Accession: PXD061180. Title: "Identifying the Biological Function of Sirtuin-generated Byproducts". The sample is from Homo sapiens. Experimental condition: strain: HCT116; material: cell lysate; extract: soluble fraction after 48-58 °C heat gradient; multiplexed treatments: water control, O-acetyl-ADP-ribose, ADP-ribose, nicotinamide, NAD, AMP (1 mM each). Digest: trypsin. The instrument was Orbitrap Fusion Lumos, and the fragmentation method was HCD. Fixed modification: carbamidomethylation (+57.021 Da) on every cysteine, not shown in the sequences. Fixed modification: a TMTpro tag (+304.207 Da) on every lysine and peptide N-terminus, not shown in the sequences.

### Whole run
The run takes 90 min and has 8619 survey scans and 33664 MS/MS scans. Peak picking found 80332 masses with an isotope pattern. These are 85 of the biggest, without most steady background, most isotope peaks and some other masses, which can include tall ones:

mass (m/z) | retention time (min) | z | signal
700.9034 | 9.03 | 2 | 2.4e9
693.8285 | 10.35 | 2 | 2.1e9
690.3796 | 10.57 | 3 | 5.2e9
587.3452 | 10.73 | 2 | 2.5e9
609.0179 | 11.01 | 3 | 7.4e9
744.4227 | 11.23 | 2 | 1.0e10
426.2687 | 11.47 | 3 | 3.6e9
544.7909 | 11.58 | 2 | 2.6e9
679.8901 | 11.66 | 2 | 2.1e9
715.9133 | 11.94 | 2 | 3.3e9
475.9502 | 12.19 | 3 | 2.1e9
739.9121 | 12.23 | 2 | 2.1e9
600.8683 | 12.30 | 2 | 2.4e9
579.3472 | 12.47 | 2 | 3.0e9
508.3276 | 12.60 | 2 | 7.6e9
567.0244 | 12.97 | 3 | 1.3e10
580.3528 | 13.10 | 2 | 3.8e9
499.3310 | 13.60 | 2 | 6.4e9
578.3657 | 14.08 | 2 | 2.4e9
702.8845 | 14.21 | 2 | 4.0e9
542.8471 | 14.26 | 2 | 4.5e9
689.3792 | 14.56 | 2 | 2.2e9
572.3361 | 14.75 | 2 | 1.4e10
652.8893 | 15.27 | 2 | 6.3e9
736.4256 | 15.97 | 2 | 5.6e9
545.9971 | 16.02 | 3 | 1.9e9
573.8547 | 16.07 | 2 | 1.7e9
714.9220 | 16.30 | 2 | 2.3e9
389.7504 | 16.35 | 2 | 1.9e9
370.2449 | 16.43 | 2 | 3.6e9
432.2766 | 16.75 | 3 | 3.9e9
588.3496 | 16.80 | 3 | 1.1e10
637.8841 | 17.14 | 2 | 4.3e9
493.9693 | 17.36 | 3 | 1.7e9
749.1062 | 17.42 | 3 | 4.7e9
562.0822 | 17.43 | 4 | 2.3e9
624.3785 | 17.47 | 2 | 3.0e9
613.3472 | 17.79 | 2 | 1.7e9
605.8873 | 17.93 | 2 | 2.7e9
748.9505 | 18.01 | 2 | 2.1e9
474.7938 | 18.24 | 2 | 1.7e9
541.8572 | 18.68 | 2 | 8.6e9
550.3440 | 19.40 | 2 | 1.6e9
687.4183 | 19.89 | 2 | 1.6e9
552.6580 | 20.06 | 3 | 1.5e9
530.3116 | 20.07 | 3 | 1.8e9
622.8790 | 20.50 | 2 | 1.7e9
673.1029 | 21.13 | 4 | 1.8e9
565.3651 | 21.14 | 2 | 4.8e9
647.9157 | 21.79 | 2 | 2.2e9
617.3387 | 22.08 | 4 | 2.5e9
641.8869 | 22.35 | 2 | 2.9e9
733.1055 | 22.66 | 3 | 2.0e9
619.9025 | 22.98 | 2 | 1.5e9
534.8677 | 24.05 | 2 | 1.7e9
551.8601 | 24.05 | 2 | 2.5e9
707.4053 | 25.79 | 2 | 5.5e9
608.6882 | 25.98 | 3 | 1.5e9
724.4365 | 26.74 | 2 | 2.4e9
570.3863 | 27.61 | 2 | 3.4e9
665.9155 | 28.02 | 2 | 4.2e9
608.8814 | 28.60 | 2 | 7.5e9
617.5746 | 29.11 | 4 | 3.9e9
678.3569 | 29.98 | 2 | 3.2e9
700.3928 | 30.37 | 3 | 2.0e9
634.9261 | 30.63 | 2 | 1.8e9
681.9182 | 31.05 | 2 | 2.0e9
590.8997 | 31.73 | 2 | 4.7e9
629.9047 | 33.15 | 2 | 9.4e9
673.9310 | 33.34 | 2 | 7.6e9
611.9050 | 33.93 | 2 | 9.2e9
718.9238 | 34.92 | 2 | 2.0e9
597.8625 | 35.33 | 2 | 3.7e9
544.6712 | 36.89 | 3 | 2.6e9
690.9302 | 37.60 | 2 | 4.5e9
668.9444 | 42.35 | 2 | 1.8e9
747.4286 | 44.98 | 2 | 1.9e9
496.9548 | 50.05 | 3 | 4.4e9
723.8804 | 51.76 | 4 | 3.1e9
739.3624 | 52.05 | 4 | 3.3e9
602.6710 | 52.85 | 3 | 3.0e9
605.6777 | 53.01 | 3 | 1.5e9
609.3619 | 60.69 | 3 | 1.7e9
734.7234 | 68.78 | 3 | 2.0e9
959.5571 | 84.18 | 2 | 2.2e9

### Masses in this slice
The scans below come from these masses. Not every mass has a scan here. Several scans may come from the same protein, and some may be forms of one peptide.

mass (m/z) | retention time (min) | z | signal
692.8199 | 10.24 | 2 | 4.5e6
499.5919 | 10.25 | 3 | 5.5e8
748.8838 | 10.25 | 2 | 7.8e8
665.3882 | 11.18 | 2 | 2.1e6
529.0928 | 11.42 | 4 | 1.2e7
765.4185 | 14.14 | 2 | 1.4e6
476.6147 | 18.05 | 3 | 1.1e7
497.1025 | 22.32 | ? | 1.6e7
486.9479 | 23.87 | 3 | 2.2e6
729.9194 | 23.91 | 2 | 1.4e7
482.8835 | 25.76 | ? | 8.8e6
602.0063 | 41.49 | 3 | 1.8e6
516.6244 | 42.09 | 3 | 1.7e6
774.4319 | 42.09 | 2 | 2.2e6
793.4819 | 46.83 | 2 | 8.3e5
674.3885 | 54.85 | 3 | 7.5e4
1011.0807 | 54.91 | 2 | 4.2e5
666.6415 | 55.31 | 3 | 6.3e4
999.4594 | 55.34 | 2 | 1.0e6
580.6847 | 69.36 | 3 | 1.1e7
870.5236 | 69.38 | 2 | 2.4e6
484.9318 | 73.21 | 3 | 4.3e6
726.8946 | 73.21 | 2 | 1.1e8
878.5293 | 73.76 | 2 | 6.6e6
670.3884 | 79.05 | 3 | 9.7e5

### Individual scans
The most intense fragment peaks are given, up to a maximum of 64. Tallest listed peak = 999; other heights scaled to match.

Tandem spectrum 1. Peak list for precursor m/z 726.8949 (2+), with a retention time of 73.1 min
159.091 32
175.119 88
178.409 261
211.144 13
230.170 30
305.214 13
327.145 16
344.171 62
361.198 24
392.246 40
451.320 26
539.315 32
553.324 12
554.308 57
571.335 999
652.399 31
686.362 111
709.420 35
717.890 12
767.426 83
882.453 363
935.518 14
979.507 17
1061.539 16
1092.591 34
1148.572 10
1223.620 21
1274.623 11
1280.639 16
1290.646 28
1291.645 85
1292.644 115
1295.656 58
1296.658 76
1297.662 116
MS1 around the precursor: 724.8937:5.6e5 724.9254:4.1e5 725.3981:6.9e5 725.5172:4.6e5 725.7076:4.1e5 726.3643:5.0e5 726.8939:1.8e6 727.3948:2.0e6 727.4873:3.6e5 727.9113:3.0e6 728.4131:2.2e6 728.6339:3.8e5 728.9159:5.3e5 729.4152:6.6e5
Interpretation: SFLDDPIWR
Probability correct: 99%
Next best: none
Fragment annotation:
* 175.12 = y1
* 361.20 = y2
* 571.34 = y4
* 686.36 = y5
* 1061.54 = y8
* 392.25 = b1
* 539.32 = b2
* 652.40 = b3
* 767.43 = b4
* 882.45 = b5
* 979.51 = b6
* 1092.59 = b7
* 344.17 = y2-NH3
* 553.32 = y4-H2O
* 554.31 = y4-NH3
* 717.89 = parent-H2O^2
* 211.14 = int. PI
* 159.09 = imm. W
* 305.21 = cleaved tag

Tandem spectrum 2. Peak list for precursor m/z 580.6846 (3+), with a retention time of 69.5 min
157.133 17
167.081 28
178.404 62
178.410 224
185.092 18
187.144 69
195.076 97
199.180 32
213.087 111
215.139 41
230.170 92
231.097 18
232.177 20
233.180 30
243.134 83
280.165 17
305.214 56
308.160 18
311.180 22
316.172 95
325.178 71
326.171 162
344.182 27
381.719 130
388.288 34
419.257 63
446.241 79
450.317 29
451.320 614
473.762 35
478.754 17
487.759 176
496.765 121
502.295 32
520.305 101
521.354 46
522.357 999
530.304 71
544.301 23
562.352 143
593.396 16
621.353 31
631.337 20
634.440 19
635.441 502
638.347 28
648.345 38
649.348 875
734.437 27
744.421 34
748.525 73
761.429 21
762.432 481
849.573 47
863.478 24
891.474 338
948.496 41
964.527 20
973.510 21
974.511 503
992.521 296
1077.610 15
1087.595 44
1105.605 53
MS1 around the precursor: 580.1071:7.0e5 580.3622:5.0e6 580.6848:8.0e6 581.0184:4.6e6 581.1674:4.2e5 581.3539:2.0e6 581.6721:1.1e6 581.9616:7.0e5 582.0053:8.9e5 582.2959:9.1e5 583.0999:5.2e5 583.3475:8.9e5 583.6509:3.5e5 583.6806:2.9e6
Interpretation: NTELETLLAK
Probability correct: 99%
Next best: none
Fragment annotation:
* 451.32 = y1
* 522.36 = y2
* 635.44 = y3
* 748.53 = y4
* 849.57 = y5
* 419.26 = b1
* 520.31 = b2
* 649.35 = b3
* 762.43 = b4
* 891.47 = b5
* 992.52 = b6
* 1105.61 = b7
* 502.30 = b2-H2O
* 631.34 = b3-H2O
* 744.42 = b4-H2O
* 974.51 = b6-H2O
* 1087.60 = b7-H2O
* 621.35 = a3
* 734.44 = a4
* 863.48 = a5
* 964.53 = a6
* 1077.61 = a7
* 187.14 = int. TL-CO
* 213.09 = int. TE-H2O
* 215.14 = int. TL
* 231.10 = int. TE
* 243.13 = int. EL
* 326.17 = int. TEL-H2O
* 344.18 = int. TEL
* 305.21 = cleaved tag

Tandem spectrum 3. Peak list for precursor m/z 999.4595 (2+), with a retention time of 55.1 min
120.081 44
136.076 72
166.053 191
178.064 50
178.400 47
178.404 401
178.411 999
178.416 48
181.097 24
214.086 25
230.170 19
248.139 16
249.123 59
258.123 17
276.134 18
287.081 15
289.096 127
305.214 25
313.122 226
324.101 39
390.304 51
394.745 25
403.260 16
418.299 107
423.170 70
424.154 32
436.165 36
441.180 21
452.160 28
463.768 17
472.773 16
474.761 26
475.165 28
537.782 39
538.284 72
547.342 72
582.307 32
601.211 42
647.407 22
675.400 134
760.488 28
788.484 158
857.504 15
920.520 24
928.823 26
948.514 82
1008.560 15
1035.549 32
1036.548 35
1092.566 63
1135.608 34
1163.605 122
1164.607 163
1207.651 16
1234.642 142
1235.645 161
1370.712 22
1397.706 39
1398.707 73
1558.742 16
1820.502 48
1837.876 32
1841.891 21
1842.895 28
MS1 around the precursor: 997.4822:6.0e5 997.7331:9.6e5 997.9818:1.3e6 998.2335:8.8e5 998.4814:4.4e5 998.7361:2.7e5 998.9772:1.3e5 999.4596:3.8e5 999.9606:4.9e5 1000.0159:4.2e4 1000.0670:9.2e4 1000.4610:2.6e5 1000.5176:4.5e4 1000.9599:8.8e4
Interpretation: IEQLCSGAAYCQFM[Oxidation]
Probability correct: 99%
Next best: none
Fragment annotation:
* 166.05 = y1
* 313.12 = y2
* 441.18 = y3
* 601.21 = y4
* 418.30 = b1
* 547.34 = b2
* 675.40 = b3
* 788.48 = b4
* 948.51 = b5
* 1035.55 = b6
* 1092.57 = b7
* 1163.61 = b8
* 1234.64 = b9
* 1397.71 = b10
* 249.12 = y2-CH4SO
* 423.17 = y3-H2O
* 424.15 = y3-NH3
* 390.30 = a1
* 647.41 = a3
* 760.49 = a4
* 920.52 = a5
* 1135.61 = a8
* 436.17 = int. CQF
* 452.16 = int. YCQ
* 120.08 = imm. F
* 136.08 = imm. Y
* 305.21 = cleaved tag
* 1036.55 = b6 iso1
* 1164.61 = b8 iso1
* 1235.65 = b9 iso1

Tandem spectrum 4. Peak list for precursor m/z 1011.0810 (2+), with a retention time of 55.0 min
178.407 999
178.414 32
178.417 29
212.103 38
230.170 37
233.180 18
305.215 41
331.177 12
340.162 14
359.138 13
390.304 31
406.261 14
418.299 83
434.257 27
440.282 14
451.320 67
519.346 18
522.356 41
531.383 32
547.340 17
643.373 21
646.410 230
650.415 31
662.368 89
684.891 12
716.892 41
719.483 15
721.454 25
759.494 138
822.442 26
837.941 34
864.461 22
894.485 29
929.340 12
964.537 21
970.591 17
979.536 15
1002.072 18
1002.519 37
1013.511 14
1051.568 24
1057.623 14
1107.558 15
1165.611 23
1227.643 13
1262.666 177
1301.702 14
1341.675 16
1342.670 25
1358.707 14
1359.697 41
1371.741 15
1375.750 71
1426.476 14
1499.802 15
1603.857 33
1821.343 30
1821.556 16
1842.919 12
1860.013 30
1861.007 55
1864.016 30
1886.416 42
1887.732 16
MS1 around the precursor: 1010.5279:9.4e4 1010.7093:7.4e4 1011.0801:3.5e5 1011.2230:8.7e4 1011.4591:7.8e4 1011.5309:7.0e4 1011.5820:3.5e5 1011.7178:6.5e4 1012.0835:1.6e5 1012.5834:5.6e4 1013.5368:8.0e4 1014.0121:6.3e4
Interpretation: LLDLPNSGGEAQAK
Probability correct: 99%
Next best: none
Fragment annotation:
* 451.32 = y1
* 522.36 = y2
* 650.42 = y3
* 721.45 = y4
* 964.54 = y7
* 1051.57 = y8
* 1165.61 = y9
* 1262.67 = y10
* 1375.75 = y11
* 1603.86 = y13
* 418.30 = b1
* 531.38 = b2
* 646.41 = b3
* 759.49 = b4
* 970.59 = b6
* 1057.62 = b7
* 1371.74 = b11
* 1499.80 = b12
* 390.30 = a1
* 1002.07 = parent-H2O^2
* 305.22 = cleaved tag

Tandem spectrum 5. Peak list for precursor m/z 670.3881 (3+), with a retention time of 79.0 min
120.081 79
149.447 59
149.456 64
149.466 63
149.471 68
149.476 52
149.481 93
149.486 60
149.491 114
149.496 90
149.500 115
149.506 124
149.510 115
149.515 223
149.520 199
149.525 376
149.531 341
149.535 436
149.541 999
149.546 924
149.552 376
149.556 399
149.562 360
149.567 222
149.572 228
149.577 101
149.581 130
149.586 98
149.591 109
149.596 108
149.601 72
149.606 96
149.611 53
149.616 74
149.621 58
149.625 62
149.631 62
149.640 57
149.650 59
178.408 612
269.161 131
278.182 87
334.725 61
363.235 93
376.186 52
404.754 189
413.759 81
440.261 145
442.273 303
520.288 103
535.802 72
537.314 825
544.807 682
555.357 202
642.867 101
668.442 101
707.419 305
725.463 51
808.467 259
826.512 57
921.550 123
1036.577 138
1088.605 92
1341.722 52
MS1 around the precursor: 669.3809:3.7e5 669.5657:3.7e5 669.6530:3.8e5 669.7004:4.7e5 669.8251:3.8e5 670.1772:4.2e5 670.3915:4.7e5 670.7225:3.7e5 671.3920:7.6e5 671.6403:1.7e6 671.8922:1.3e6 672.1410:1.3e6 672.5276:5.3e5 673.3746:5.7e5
Interpretation: HLLGTFDLTGIPPAPR
Probability correct: 99%
Next best: none
Fragment annotation:
* 440.26 = y4
* 537.31 = y5
* 269.16 = y5^2
* 707.42 = y7
* 808.47 = y8
* 921.55 = y9
* 1036.58 = y10
* 1341.72 = y13
* 442.27 = b1
* 555.36 = b2
* 278.18 = b2^2
* 668.44 = b3
* 334.73 = b3^2
* 725.46 = b4
* 363.24 = b4^2
* 826.51 = b5
* 413.76 = b5^2
* 1088.61 = b7
* 544.81 = b7^2
* 520.29 = y5-NH3
* 404.75 = b5-H2O^2
* 535.80 = b7-H2O^2
* 642.87 = b9-H2O^2
* 376.19 = int. FDL
* 120.08 = imm. F

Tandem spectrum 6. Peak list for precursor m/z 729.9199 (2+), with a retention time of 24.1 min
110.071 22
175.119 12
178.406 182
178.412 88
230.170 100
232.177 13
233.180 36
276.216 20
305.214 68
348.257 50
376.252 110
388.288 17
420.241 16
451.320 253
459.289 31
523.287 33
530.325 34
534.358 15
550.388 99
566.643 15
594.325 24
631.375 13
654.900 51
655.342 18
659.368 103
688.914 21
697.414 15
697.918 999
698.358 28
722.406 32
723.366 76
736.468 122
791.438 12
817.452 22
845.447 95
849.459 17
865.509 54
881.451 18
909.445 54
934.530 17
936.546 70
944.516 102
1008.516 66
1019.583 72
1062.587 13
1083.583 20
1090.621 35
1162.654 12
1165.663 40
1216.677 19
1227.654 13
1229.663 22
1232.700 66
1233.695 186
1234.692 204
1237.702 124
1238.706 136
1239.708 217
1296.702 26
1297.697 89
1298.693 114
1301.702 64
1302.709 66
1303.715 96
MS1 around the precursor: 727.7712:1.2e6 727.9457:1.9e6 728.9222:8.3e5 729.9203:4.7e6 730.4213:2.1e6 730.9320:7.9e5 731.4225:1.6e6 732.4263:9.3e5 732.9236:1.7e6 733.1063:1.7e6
Interpretation: AM[Oxidation]AEWVK
Probability correct: 99%
Next best: none
Fragment annotation:
* 451.32 = y1
* 550.39 = y2
* 736.47 = y3
* 865.51 = y4
* 936.55 = y5
* 1083.58 = y6
* 376.25 = b1
* 523.29 = b2
* 594.33 = b3
* 723.37 = b4
* 909.45 = b5
* 1008.52 = b6
* 1019.58 = y6-CH4SO
* 459.29 = b2-CH4SO
* 530.33 = b3-CH4SO
* 659.37 = b4-CH4SO
* 845.45 = b5-CH4SO
* 944.52 = b6-CH4SO
* 348.26 = a1
* 881.45 = a5
* 697.92 = parent-CH4SO^2
* 305.21 = cleaved tag

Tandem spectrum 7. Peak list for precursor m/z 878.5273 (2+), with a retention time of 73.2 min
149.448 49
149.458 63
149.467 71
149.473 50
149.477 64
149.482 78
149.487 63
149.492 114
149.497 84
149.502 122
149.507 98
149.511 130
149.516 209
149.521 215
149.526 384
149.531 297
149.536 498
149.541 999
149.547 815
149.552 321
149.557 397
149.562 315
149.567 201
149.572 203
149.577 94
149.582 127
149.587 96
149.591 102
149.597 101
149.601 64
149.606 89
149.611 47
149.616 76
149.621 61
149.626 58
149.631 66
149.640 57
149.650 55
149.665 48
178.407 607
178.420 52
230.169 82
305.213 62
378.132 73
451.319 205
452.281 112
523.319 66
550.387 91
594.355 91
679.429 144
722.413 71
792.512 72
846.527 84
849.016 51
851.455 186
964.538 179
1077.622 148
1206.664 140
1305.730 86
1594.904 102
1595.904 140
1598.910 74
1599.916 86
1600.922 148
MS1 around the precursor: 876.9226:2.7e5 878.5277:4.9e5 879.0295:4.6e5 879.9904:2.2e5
Interpretation: FAAQELIEVK
Probability correct: 99%
Next best: none
Fragment annotation:
* 451.32 = y1
* 550.39 = y2
* 679.43 = y3
* 792.51 = y4
* 452.28 = b1
* 523.32 = b2
* 594.36 = b3
* 722.41 = b4
* 851.46 = b5
* 964.54 = b6
* 1077.62 = b7
* 1206.66 = b8
* 1305.73 = b9
* 305.21 = cleaved tag

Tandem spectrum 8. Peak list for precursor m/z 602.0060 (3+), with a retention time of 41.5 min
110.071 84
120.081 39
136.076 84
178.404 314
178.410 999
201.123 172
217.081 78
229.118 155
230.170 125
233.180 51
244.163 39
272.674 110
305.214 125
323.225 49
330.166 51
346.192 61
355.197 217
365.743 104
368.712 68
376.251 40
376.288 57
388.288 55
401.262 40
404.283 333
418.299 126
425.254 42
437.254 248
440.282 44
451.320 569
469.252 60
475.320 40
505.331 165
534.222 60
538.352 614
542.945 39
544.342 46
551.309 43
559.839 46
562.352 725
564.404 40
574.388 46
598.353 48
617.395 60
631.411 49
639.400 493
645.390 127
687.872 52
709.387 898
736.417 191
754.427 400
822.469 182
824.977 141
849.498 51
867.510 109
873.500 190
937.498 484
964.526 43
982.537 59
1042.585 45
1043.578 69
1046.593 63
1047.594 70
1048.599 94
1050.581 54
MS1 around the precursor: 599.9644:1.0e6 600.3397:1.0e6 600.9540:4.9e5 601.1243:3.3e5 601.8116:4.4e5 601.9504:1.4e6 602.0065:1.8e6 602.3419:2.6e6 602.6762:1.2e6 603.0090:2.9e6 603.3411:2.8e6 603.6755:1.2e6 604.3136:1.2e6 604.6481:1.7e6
Interpretation: VTGM[Oxidation]IDLDTSK
Probability correct: 99%
Next best: none
Fragment annotation:
* 451.32 = y1
* 538.35 = y2
* 639.40 = y3
* 754.43 = y4
* 867.51 = y5
* 982.54 = y6
* 404.28 = b1
* 505.33 = b2
* 562.35 = b3
* 709.39 = b4
* 822.47 = b5
* 937.50 = b6
* 1050.58 = b7
* 736.42 = y4-H2O
* 368.71 = y4-H2O^2
* 849.50 = y5-H2O
* 425.25 = y5-H2O^2
* 964.53 = y6-H2O
* 544.34 = b3-H2O
* 645.39 = b4-CH4SO
* 873.50 = b6-CH4SO
* 376.29 = a1
* 201.12 = int. ID-CO
* 217.08 = int. DT
* 229.12 = int. ID
* 330.17 = int. LDT
* 305.21 = cleaved tag

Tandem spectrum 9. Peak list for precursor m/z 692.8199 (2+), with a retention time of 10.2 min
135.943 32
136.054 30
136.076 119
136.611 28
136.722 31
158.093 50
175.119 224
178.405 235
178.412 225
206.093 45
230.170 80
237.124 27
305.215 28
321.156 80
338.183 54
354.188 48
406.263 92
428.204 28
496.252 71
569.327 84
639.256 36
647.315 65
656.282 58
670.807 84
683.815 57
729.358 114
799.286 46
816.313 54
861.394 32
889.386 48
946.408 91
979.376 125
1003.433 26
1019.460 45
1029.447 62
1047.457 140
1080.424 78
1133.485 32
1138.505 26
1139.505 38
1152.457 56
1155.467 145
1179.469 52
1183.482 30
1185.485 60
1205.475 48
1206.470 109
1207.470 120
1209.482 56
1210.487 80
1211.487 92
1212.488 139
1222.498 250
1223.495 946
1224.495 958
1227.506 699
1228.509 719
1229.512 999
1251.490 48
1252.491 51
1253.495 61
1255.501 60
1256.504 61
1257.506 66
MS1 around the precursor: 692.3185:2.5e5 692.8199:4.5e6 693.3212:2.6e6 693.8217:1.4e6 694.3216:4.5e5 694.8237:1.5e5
Interpretation: TYCCGTYR
Probability correct: 99%
Next best: none
Fragment annotation:
* 175.12 = y1
* 338.18 = y2
* 496.25 = y4
* 656.28 = y5
* 816.31 = y6
* 979.38 = y7
* 406.26 = b1
* 569.33 = b2
* 729.36 = b3
* 889.39 = b4
* 946.41 = b5
* 1047.46 = b6
* 158.09 = y1-NH3
* 321.16 = y2-NH3
* 639.26 = y5-NH3
* 799.29 = y6-NH3
* 1029.45 = b6-H2O
* 861.39 = a4
* 1019.46 = a6
* 683.82 = parent-H2O^2
* 136.08 = imm. Y
* 305.22 = cleaved tag

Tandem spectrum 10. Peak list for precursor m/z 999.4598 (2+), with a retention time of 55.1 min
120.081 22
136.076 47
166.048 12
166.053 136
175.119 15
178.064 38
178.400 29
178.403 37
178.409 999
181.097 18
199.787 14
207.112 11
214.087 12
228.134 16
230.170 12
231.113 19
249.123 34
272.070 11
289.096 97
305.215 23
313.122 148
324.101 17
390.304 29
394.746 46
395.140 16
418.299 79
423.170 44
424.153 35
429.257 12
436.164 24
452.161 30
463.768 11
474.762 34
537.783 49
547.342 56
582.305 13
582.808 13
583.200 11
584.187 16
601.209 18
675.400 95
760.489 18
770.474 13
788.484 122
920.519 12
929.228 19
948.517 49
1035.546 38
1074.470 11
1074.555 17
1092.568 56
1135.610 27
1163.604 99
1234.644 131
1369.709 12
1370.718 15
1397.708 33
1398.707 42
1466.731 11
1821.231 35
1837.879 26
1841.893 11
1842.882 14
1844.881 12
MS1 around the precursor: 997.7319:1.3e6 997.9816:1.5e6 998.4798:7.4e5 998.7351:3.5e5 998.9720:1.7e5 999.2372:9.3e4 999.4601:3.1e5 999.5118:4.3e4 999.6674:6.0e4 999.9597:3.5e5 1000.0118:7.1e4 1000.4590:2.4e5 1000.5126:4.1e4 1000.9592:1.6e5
The same precursor as scan 3 and at about the same time. Recurring here: that scan's b6, b7, b8, b9, b10, y1, y2 and y4.
Interpretation: IEQLCSGAAYCQFM[Oxidation]
Probability correct: 99%
Next best: none
Fragment annotation:
* 166.05 = y1
* 313.12 = y2
* 601.21 = y4
* 418.30 = b1
* 547.34 = b2
* 675.40 = b3
* 788.48 = b4
* 948.52 = b5
* 1035.55 = b6
* 1092.57 = b7
* 1163.60 = b8
* 1234.64 = b9
* 1397.71 = b10
* 249.12 = y2-CH4SO
* 423.17 = y3-H2O
* 424.15 = y3-NH3
* 583.20 = y4-H2O
* 584.19 = y4-NH3
* 770.47 = b4-H2O
* 1074.56 = b7-H2O
* 390.30 = a1
* 760.49 = a4
* 920.52 = a5
* 1135.61 = a8
* 1369.71 = a10
* 395.14 = int. AYC
* 436.16 = int. CQF
* 452.16 = int. YCQ
* 120.08 = imm. F
* 136.08 = imm. Y
* 305.22 = cleaved tag
* 1370.72 = a10 iso1
* 1398.71 = b10 iso1

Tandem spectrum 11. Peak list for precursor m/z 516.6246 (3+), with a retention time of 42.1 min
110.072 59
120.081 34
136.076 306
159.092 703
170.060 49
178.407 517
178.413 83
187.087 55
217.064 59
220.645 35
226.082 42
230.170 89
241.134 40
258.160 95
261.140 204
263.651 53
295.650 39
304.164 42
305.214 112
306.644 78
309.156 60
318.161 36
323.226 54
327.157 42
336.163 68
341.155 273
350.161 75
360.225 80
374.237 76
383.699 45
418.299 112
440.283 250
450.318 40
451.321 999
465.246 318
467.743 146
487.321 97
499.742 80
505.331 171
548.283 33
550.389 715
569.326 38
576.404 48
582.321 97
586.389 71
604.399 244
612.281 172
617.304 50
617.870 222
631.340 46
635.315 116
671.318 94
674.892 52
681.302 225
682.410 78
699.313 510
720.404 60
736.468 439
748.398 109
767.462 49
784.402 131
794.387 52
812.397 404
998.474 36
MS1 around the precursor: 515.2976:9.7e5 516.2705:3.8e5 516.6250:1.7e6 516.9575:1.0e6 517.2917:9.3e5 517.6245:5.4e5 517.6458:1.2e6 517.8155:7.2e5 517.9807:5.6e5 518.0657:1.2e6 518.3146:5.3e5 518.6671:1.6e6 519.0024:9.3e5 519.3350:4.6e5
Interpretation: CM[Oxidation]SLWVK
Probability correct: 99%
Next best: none
Fragment annotation:
* 451.32 = y1
* 550.39 = y2
* 736.47 = y3
* 465.25 = b1
* 612.28 = b2
* 699.31 = b3
* 812.40 = b4
* 998.47 = b5
* 360.23 = y3-NH3^2
* 548.28 = b2-CH4SO
* 635.32 = b3-CH4SO
* 681.30 = b3-H2O
* 748.40 = b4-CH4SO
* 794.39 = b4-H2O
* 671.32 = a3
* 784.40 = a4
* 159.09 = imm. W
* 305.21 = cleaved tag

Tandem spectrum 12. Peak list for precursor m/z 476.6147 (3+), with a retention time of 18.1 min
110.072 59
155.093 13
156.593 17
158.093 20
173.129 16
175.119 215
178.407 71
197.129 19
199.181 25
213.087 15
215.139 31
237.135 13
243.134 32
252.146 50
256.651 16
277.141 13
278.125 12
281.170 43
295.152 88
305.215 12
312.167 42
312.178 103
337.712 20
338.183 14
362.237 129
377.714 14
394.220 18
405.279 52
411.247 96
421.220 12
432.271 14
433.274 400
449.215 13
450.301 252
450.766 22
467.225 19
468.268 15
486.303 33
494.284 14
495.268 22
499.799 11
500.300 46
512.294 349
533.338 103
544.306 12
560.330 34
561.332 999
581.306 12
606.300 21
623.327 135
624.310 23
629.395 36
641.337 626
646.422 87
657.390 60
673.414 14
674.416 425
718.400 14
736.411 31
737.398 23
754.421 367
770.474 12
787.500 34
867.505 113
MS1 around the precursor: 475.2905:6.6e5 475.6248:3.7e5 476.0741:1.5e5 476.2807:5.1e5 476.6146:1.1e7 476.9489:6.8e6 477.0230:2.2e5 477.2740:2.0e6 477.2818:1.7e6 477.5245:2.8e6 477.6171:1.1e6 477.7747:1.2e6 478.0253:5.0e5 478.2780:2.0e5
Interpretation: GAQLLETVHR
Probability correct: 99%
Next best: none
Fragment annotation:
* 175.12 = y1
* 312.18 = y2
* 156.59 = y2^2
* 411.25 = y3
* 512.29 = y4
* 256.65 = y4^2
* 641.34 = y5
* 754.42 = y6
* 377.71 = y6^2
* 867.51 = y7
* 362.24 = b1
* 433.27 = b2
* 561.33 = b3
* 674.42 = b4
* 787.50 = b5
* 158.09 = y1-NH3
* 295.15 = y2-NH3
* 394.22 = y3-NH3
* 494.28 = y4-H2O
* 495.27 = y4-NH3
* 623.33 = y5-H2O
* 624.31 = y5-NH3
* 312.17 = y5-H2O^2
* 736.41 = y6-H2O
* 737.40 = y6-NH3
* 544.31 = b3-NH3
* 657.39 = b4-NH3
* 770.47 = b5-NH3
* 405.28 = a2
* 533.34 = a3
* 646.42 = a4
* 215.14 = int. LE-CO
* 237.14 = int. VH
* 243.13 = int. LE
* 338.18 = int. TVH
* 467.23 = int. ETVH
* 110.07 = imm. H
* 305.22 = cleaved tag

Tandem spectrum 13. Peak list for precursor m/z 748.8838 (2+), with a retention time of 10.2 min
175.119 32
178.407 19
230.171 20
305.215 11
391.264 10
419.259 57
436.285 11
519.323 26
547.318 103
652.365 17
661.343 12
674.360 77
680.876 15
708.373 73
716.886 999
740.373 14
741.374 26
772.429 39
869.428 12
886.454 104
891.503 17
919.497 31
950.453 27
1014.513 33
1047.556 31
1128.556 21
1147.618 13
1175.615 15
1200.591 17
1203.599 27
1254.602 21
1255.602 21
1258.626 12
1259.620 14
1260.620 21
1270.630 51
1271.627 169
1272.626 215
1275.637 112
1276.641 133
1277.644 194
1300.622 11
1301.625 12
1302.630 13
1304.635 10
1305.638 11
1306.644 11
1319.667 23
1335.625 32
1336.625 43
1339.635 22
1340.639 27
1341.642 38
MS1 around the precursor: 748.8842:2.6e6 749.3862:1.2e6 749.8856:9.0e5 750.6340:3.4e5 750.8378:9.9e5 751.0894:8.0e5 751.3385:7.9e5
Interpretation: NQPQFQQM[Oxidation]R
Probability correct: 90%
Next best: none
Fragment annotation:
* 175.12 = y1
* 950.45 = y7
* 419.26 = b1
* 547.32 = b2
* 772.43 = b4
* 919.50 = b5
* 1047.56 = b6
* 1175.62 = b7
* 661.34 = y5-CH4SO
* 886.45 = y7-CH4SO
* 1014.51 = y8-CH4SO
* 1304.64 = b8-H2O
* 391.26 = a1
* 519.32 = a2
* 891.50 = a5
* 1147.62 = a7
* 716.89 = parent-CH4SO^2
* 740.37 = parent-NH3^2
* 305.22 = cleaved tag
* 1305.64 = b8-H2O iso1
* 1306.64 = b8-H2O iso2

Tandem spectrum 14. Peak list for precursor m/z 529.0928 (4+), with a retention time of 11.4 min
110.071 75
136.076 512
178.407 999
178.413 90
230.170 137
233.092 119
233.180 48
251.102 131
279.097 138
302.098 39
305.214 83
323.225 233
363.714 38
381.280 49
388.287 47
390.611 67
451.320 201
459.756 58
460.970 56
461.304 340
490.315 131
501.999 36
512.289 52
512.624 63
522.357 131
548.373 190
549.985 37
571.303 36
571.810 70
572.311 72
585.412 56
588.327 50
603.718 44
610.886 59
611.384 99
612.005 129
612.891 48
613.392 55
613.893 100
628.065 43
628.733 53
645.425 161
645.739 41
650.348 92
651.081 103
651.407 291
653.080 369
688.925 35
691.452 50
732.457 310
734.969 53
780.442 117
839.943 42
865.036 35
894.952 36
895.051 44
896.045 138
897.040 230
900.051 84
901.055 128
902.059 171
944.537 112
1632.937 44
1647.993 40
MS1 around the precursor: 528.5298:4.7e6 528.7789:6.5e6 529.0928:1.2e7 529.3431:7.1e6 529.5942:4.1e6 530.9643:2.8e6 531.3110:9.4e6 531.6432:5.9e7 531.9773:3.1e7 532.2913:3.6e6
Interpretation: KKPDSPPK
Probability correct: 99%
Next best: none
Fragment annotation:
* 451.32 = y1
* 548.37 = y2
* 645.43 = y3
* 732.46 = y4
* 944.54 = y6
* 688.93 = y7^2
* 585.41 = b2^2
* 390.61 = b2^3
* 691.45 = b4^2
* 461.30 = b4^3
* 734.97 = b5^2
* 490.32 = b5^3
* 305.21 = cleaved tag

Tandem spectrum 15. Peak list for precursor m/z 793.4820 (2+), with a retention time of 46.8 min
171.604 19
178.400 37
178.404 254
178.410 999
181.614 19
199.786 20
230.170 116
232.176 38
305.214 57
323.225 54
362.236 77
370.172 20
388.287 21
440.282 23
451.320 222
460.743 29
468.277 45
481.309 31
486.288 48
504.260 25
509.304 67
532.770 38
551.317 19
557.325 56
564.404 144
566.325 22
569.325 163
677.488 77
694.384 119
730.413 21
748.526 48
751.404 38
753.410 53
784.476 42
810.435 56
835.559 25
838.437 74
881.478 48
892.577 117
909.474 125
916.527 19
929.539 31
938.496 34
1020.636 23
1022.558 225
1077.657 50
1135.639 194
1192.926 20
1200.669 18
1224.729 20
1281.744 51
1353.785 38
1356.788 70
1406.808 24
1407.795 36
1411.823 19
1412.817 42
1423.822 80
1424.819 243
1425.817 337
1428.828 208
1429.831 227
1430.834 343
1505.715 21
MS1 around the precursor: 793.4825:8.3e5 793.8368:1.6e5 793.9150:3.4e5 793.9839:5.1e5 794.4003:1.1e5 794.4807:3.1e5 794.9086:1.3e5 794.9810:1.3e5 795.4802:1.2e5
Interpretation: GFGQGSALLK
Probability correct: 99%
Next best: none
Fragment annotation:
* 451.32 = y1
* 564.40 = y2
* 677.49 = y3
* 748.53 = y4
* 835.56 = y5
* 892.58 = y6
* 1020.64 = y7
* 1077.66 = y8
* 1224.73 = y9
* 362.24 = b1
* 509.30 = b2
* 566.33 = b3
* 694.38 = b4
* 751.40 = b5
* 838.44 = b6
* 909.47 = b7
* 1022.56 = b8
* 1135.64 = b9
* 481.31 = a2
* 881.48 = a7
* 784.48 = parent-H2O^2
* 305.21 = cleaved tag

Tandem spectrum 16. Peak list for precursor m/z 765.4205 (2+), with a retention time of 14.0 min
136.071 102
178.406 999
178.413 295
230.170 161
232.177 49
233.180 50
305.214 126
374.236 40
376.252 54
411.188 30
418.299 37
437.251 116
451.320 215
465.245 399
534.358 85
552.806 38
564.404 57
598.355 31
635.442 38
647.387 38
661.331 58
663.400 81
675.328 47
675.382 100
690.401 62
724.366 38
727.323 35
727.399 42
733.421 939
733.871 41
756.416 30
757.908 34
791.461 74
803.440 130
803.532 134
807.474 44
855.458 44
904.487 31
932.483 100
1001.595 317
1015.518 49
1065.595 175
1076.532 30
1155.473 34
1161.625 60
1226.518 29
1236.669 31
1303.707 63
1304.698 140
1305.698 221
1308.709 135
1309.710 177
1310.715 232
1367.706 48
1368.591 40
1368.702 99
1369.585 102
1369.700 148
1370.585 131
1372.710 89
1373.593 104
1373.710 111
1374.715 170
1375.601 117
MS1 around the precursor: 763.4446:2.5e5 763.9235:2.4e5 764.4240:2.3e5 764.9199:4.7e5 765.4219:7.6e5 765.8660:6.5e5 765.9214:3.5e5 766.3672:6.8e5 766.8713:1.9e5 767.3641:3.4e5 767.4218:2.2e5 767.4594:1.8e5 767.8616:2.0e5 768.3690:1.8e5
Interpretation: CPLQEM[Oxidation]K
Probability correct: 99%
Next best: none
Fragment annotation:
* 451.32 = y1
* 598.36 = y2
* 727.40 = y3
* 855.46 = y4
* 1065.60 = y6
* 465.25 = b1
* 675.38 = b3
* 803.44 = b4
* 932.48 = b5
* 534.36 = y2-CH4SO
* 663.40 = y3-CH4SO
* 791.46 = y4-CH4SO
* 1001.60 = y6-CH4SO
* 1015.52 = b6-CH4SO
* 437.25 = a1
* 647.39 = a3
* 904.49 = a5
* 733.42 = parent-CH4SO^2
* 756.42 = parent-H2O^2
* 305.21 = cleaved tag

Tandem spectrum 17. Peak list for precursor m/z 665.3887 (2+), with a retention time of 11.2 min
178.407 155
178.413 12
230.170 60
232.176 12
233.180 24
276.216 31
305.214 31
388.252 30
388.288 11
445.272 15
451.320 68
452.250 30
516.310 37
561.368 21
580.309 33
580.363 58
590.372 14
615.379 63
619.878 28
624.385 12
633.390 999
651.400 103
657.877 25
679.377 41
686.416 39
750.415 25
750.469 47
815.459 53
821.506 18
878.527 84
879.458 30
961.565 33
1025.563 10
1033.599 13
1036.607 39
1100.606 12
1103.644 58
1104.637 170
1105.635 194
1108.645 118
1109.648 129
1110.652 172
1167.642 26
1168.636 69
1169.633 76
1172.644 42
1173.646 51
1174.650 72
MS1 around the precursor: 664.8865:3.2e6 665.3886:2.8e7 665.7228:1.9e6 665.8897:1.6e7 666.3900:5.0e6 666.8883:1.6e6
Interpretation: M[Oxidation]GAVAEK
Probability correct: 99%
Next best: none
Fragment annotation:
* 451.32 = y1
* 580.36 = y2
* 651.40 = y3
* 750.47 = y4
* 821.51 = y5
* 878.53 = y6
* 452.25 = b1
* 580.31 = b3
* 679.38 = b4
* 750.42 = b5
* 879.46 = b6
* 633.39 = y3-H2O
* 445.27 = b2-CH4SO
* 516.31 = b3-CH4SO
* 615.38 = b4-CH4SO
* 686.42 = b5-CH4SO
* 815.46 = b6-CH4SO
* 305.21 = cleaved tag

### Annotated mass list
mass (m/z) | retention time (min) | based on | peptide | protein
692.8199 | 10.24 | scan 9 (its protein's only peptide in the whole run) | TYCCGTYR | RSBN1 (rests on one peptide)
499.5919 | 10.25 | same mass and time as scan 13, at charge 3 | NQPQFQQM[Oxidation]R | RAD23B
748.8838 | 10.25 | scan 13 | NQPQFQQM[Oxidation]R | RAD23B
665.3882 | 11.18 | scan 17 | M[Oxidation]GAVAEK | METTL3
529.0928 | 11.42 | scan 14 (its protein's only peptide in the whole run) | KKPDSPPK | RSF1 (rests on one peptide)
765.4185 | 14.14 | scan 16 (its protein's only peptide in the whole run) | CPLQEM[Oxidation]K | DDX55 (rests on one peptide)
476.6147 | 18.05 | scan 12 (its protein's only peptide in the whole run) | GAQLLETVHR | HAT1 (rests on one peptide)
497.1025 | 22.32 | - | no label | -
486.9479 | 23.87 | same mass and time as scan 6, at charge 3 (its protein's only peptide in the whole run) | AM[Oxidation]AEWVK | SDE2 (rests on one peptide)
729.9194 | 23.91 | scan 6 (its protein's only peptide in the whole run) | AM[Oxidation]AEWVK | SDE2 (rests on one peptide)
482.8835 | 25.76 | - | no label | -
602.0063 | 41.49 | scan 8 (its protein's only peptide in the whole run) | VTGM[Oxidation]IDLDTSK | OSBPL2 (rests on one peptide)
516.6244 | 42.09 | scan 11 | CM[Oxidation]SLWVK | RNF7
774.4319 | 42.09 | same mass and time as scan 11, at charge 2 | CM[Oxidation]SLWVK | RNF7
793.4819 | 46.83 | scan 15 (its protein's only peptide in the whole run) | GFGQGSALLK | ZNF358 (rests on one peptide)
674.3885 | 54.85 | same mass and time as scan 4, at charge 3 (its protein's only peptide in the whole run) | LLDLPNSGGEAQAK | HSD17B10 (rests on one peptide)
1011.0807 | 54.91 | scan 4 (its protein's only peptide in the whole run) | LLDLPNSGGEAQAK | HSD17B10 (rests on one peptide)
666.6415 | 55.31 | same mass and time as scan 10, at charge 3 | IEQLCSGAAYCQFM[Oxidation] | MAPRE1 (or a close relative)
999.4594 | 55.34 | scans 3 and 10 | IEQLCSGAAYCQFM[Oxidation] | MAPRE1 (or a close relative)
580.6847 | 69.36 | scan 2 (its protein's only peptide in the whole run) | NTELETLLAK | MID1 (rests on one peptide)
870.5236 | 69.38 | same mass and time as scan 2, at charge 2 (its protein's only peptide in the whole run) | NTELETLLAK | MID1 (rests on one peptide)
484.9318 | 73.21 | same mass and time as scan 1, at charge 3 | SFLDDPIWR | CYFIP1
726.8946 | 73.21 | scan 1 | SFLDDPIWR | CYFIP1
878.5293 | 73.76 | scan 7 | FAAQELIEVK | METTL3
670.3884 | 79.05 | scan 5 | HLLGTFDLTGIPPAPR | HSPA5

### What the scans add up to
- Scans 7 and 17: 2 peptides of N(6)-adenosine-methyltransferase catalytic subunit METTL3 (METTL3, Q86U44). These scans cover residues 123-132 and 157-163 of its 580 residues.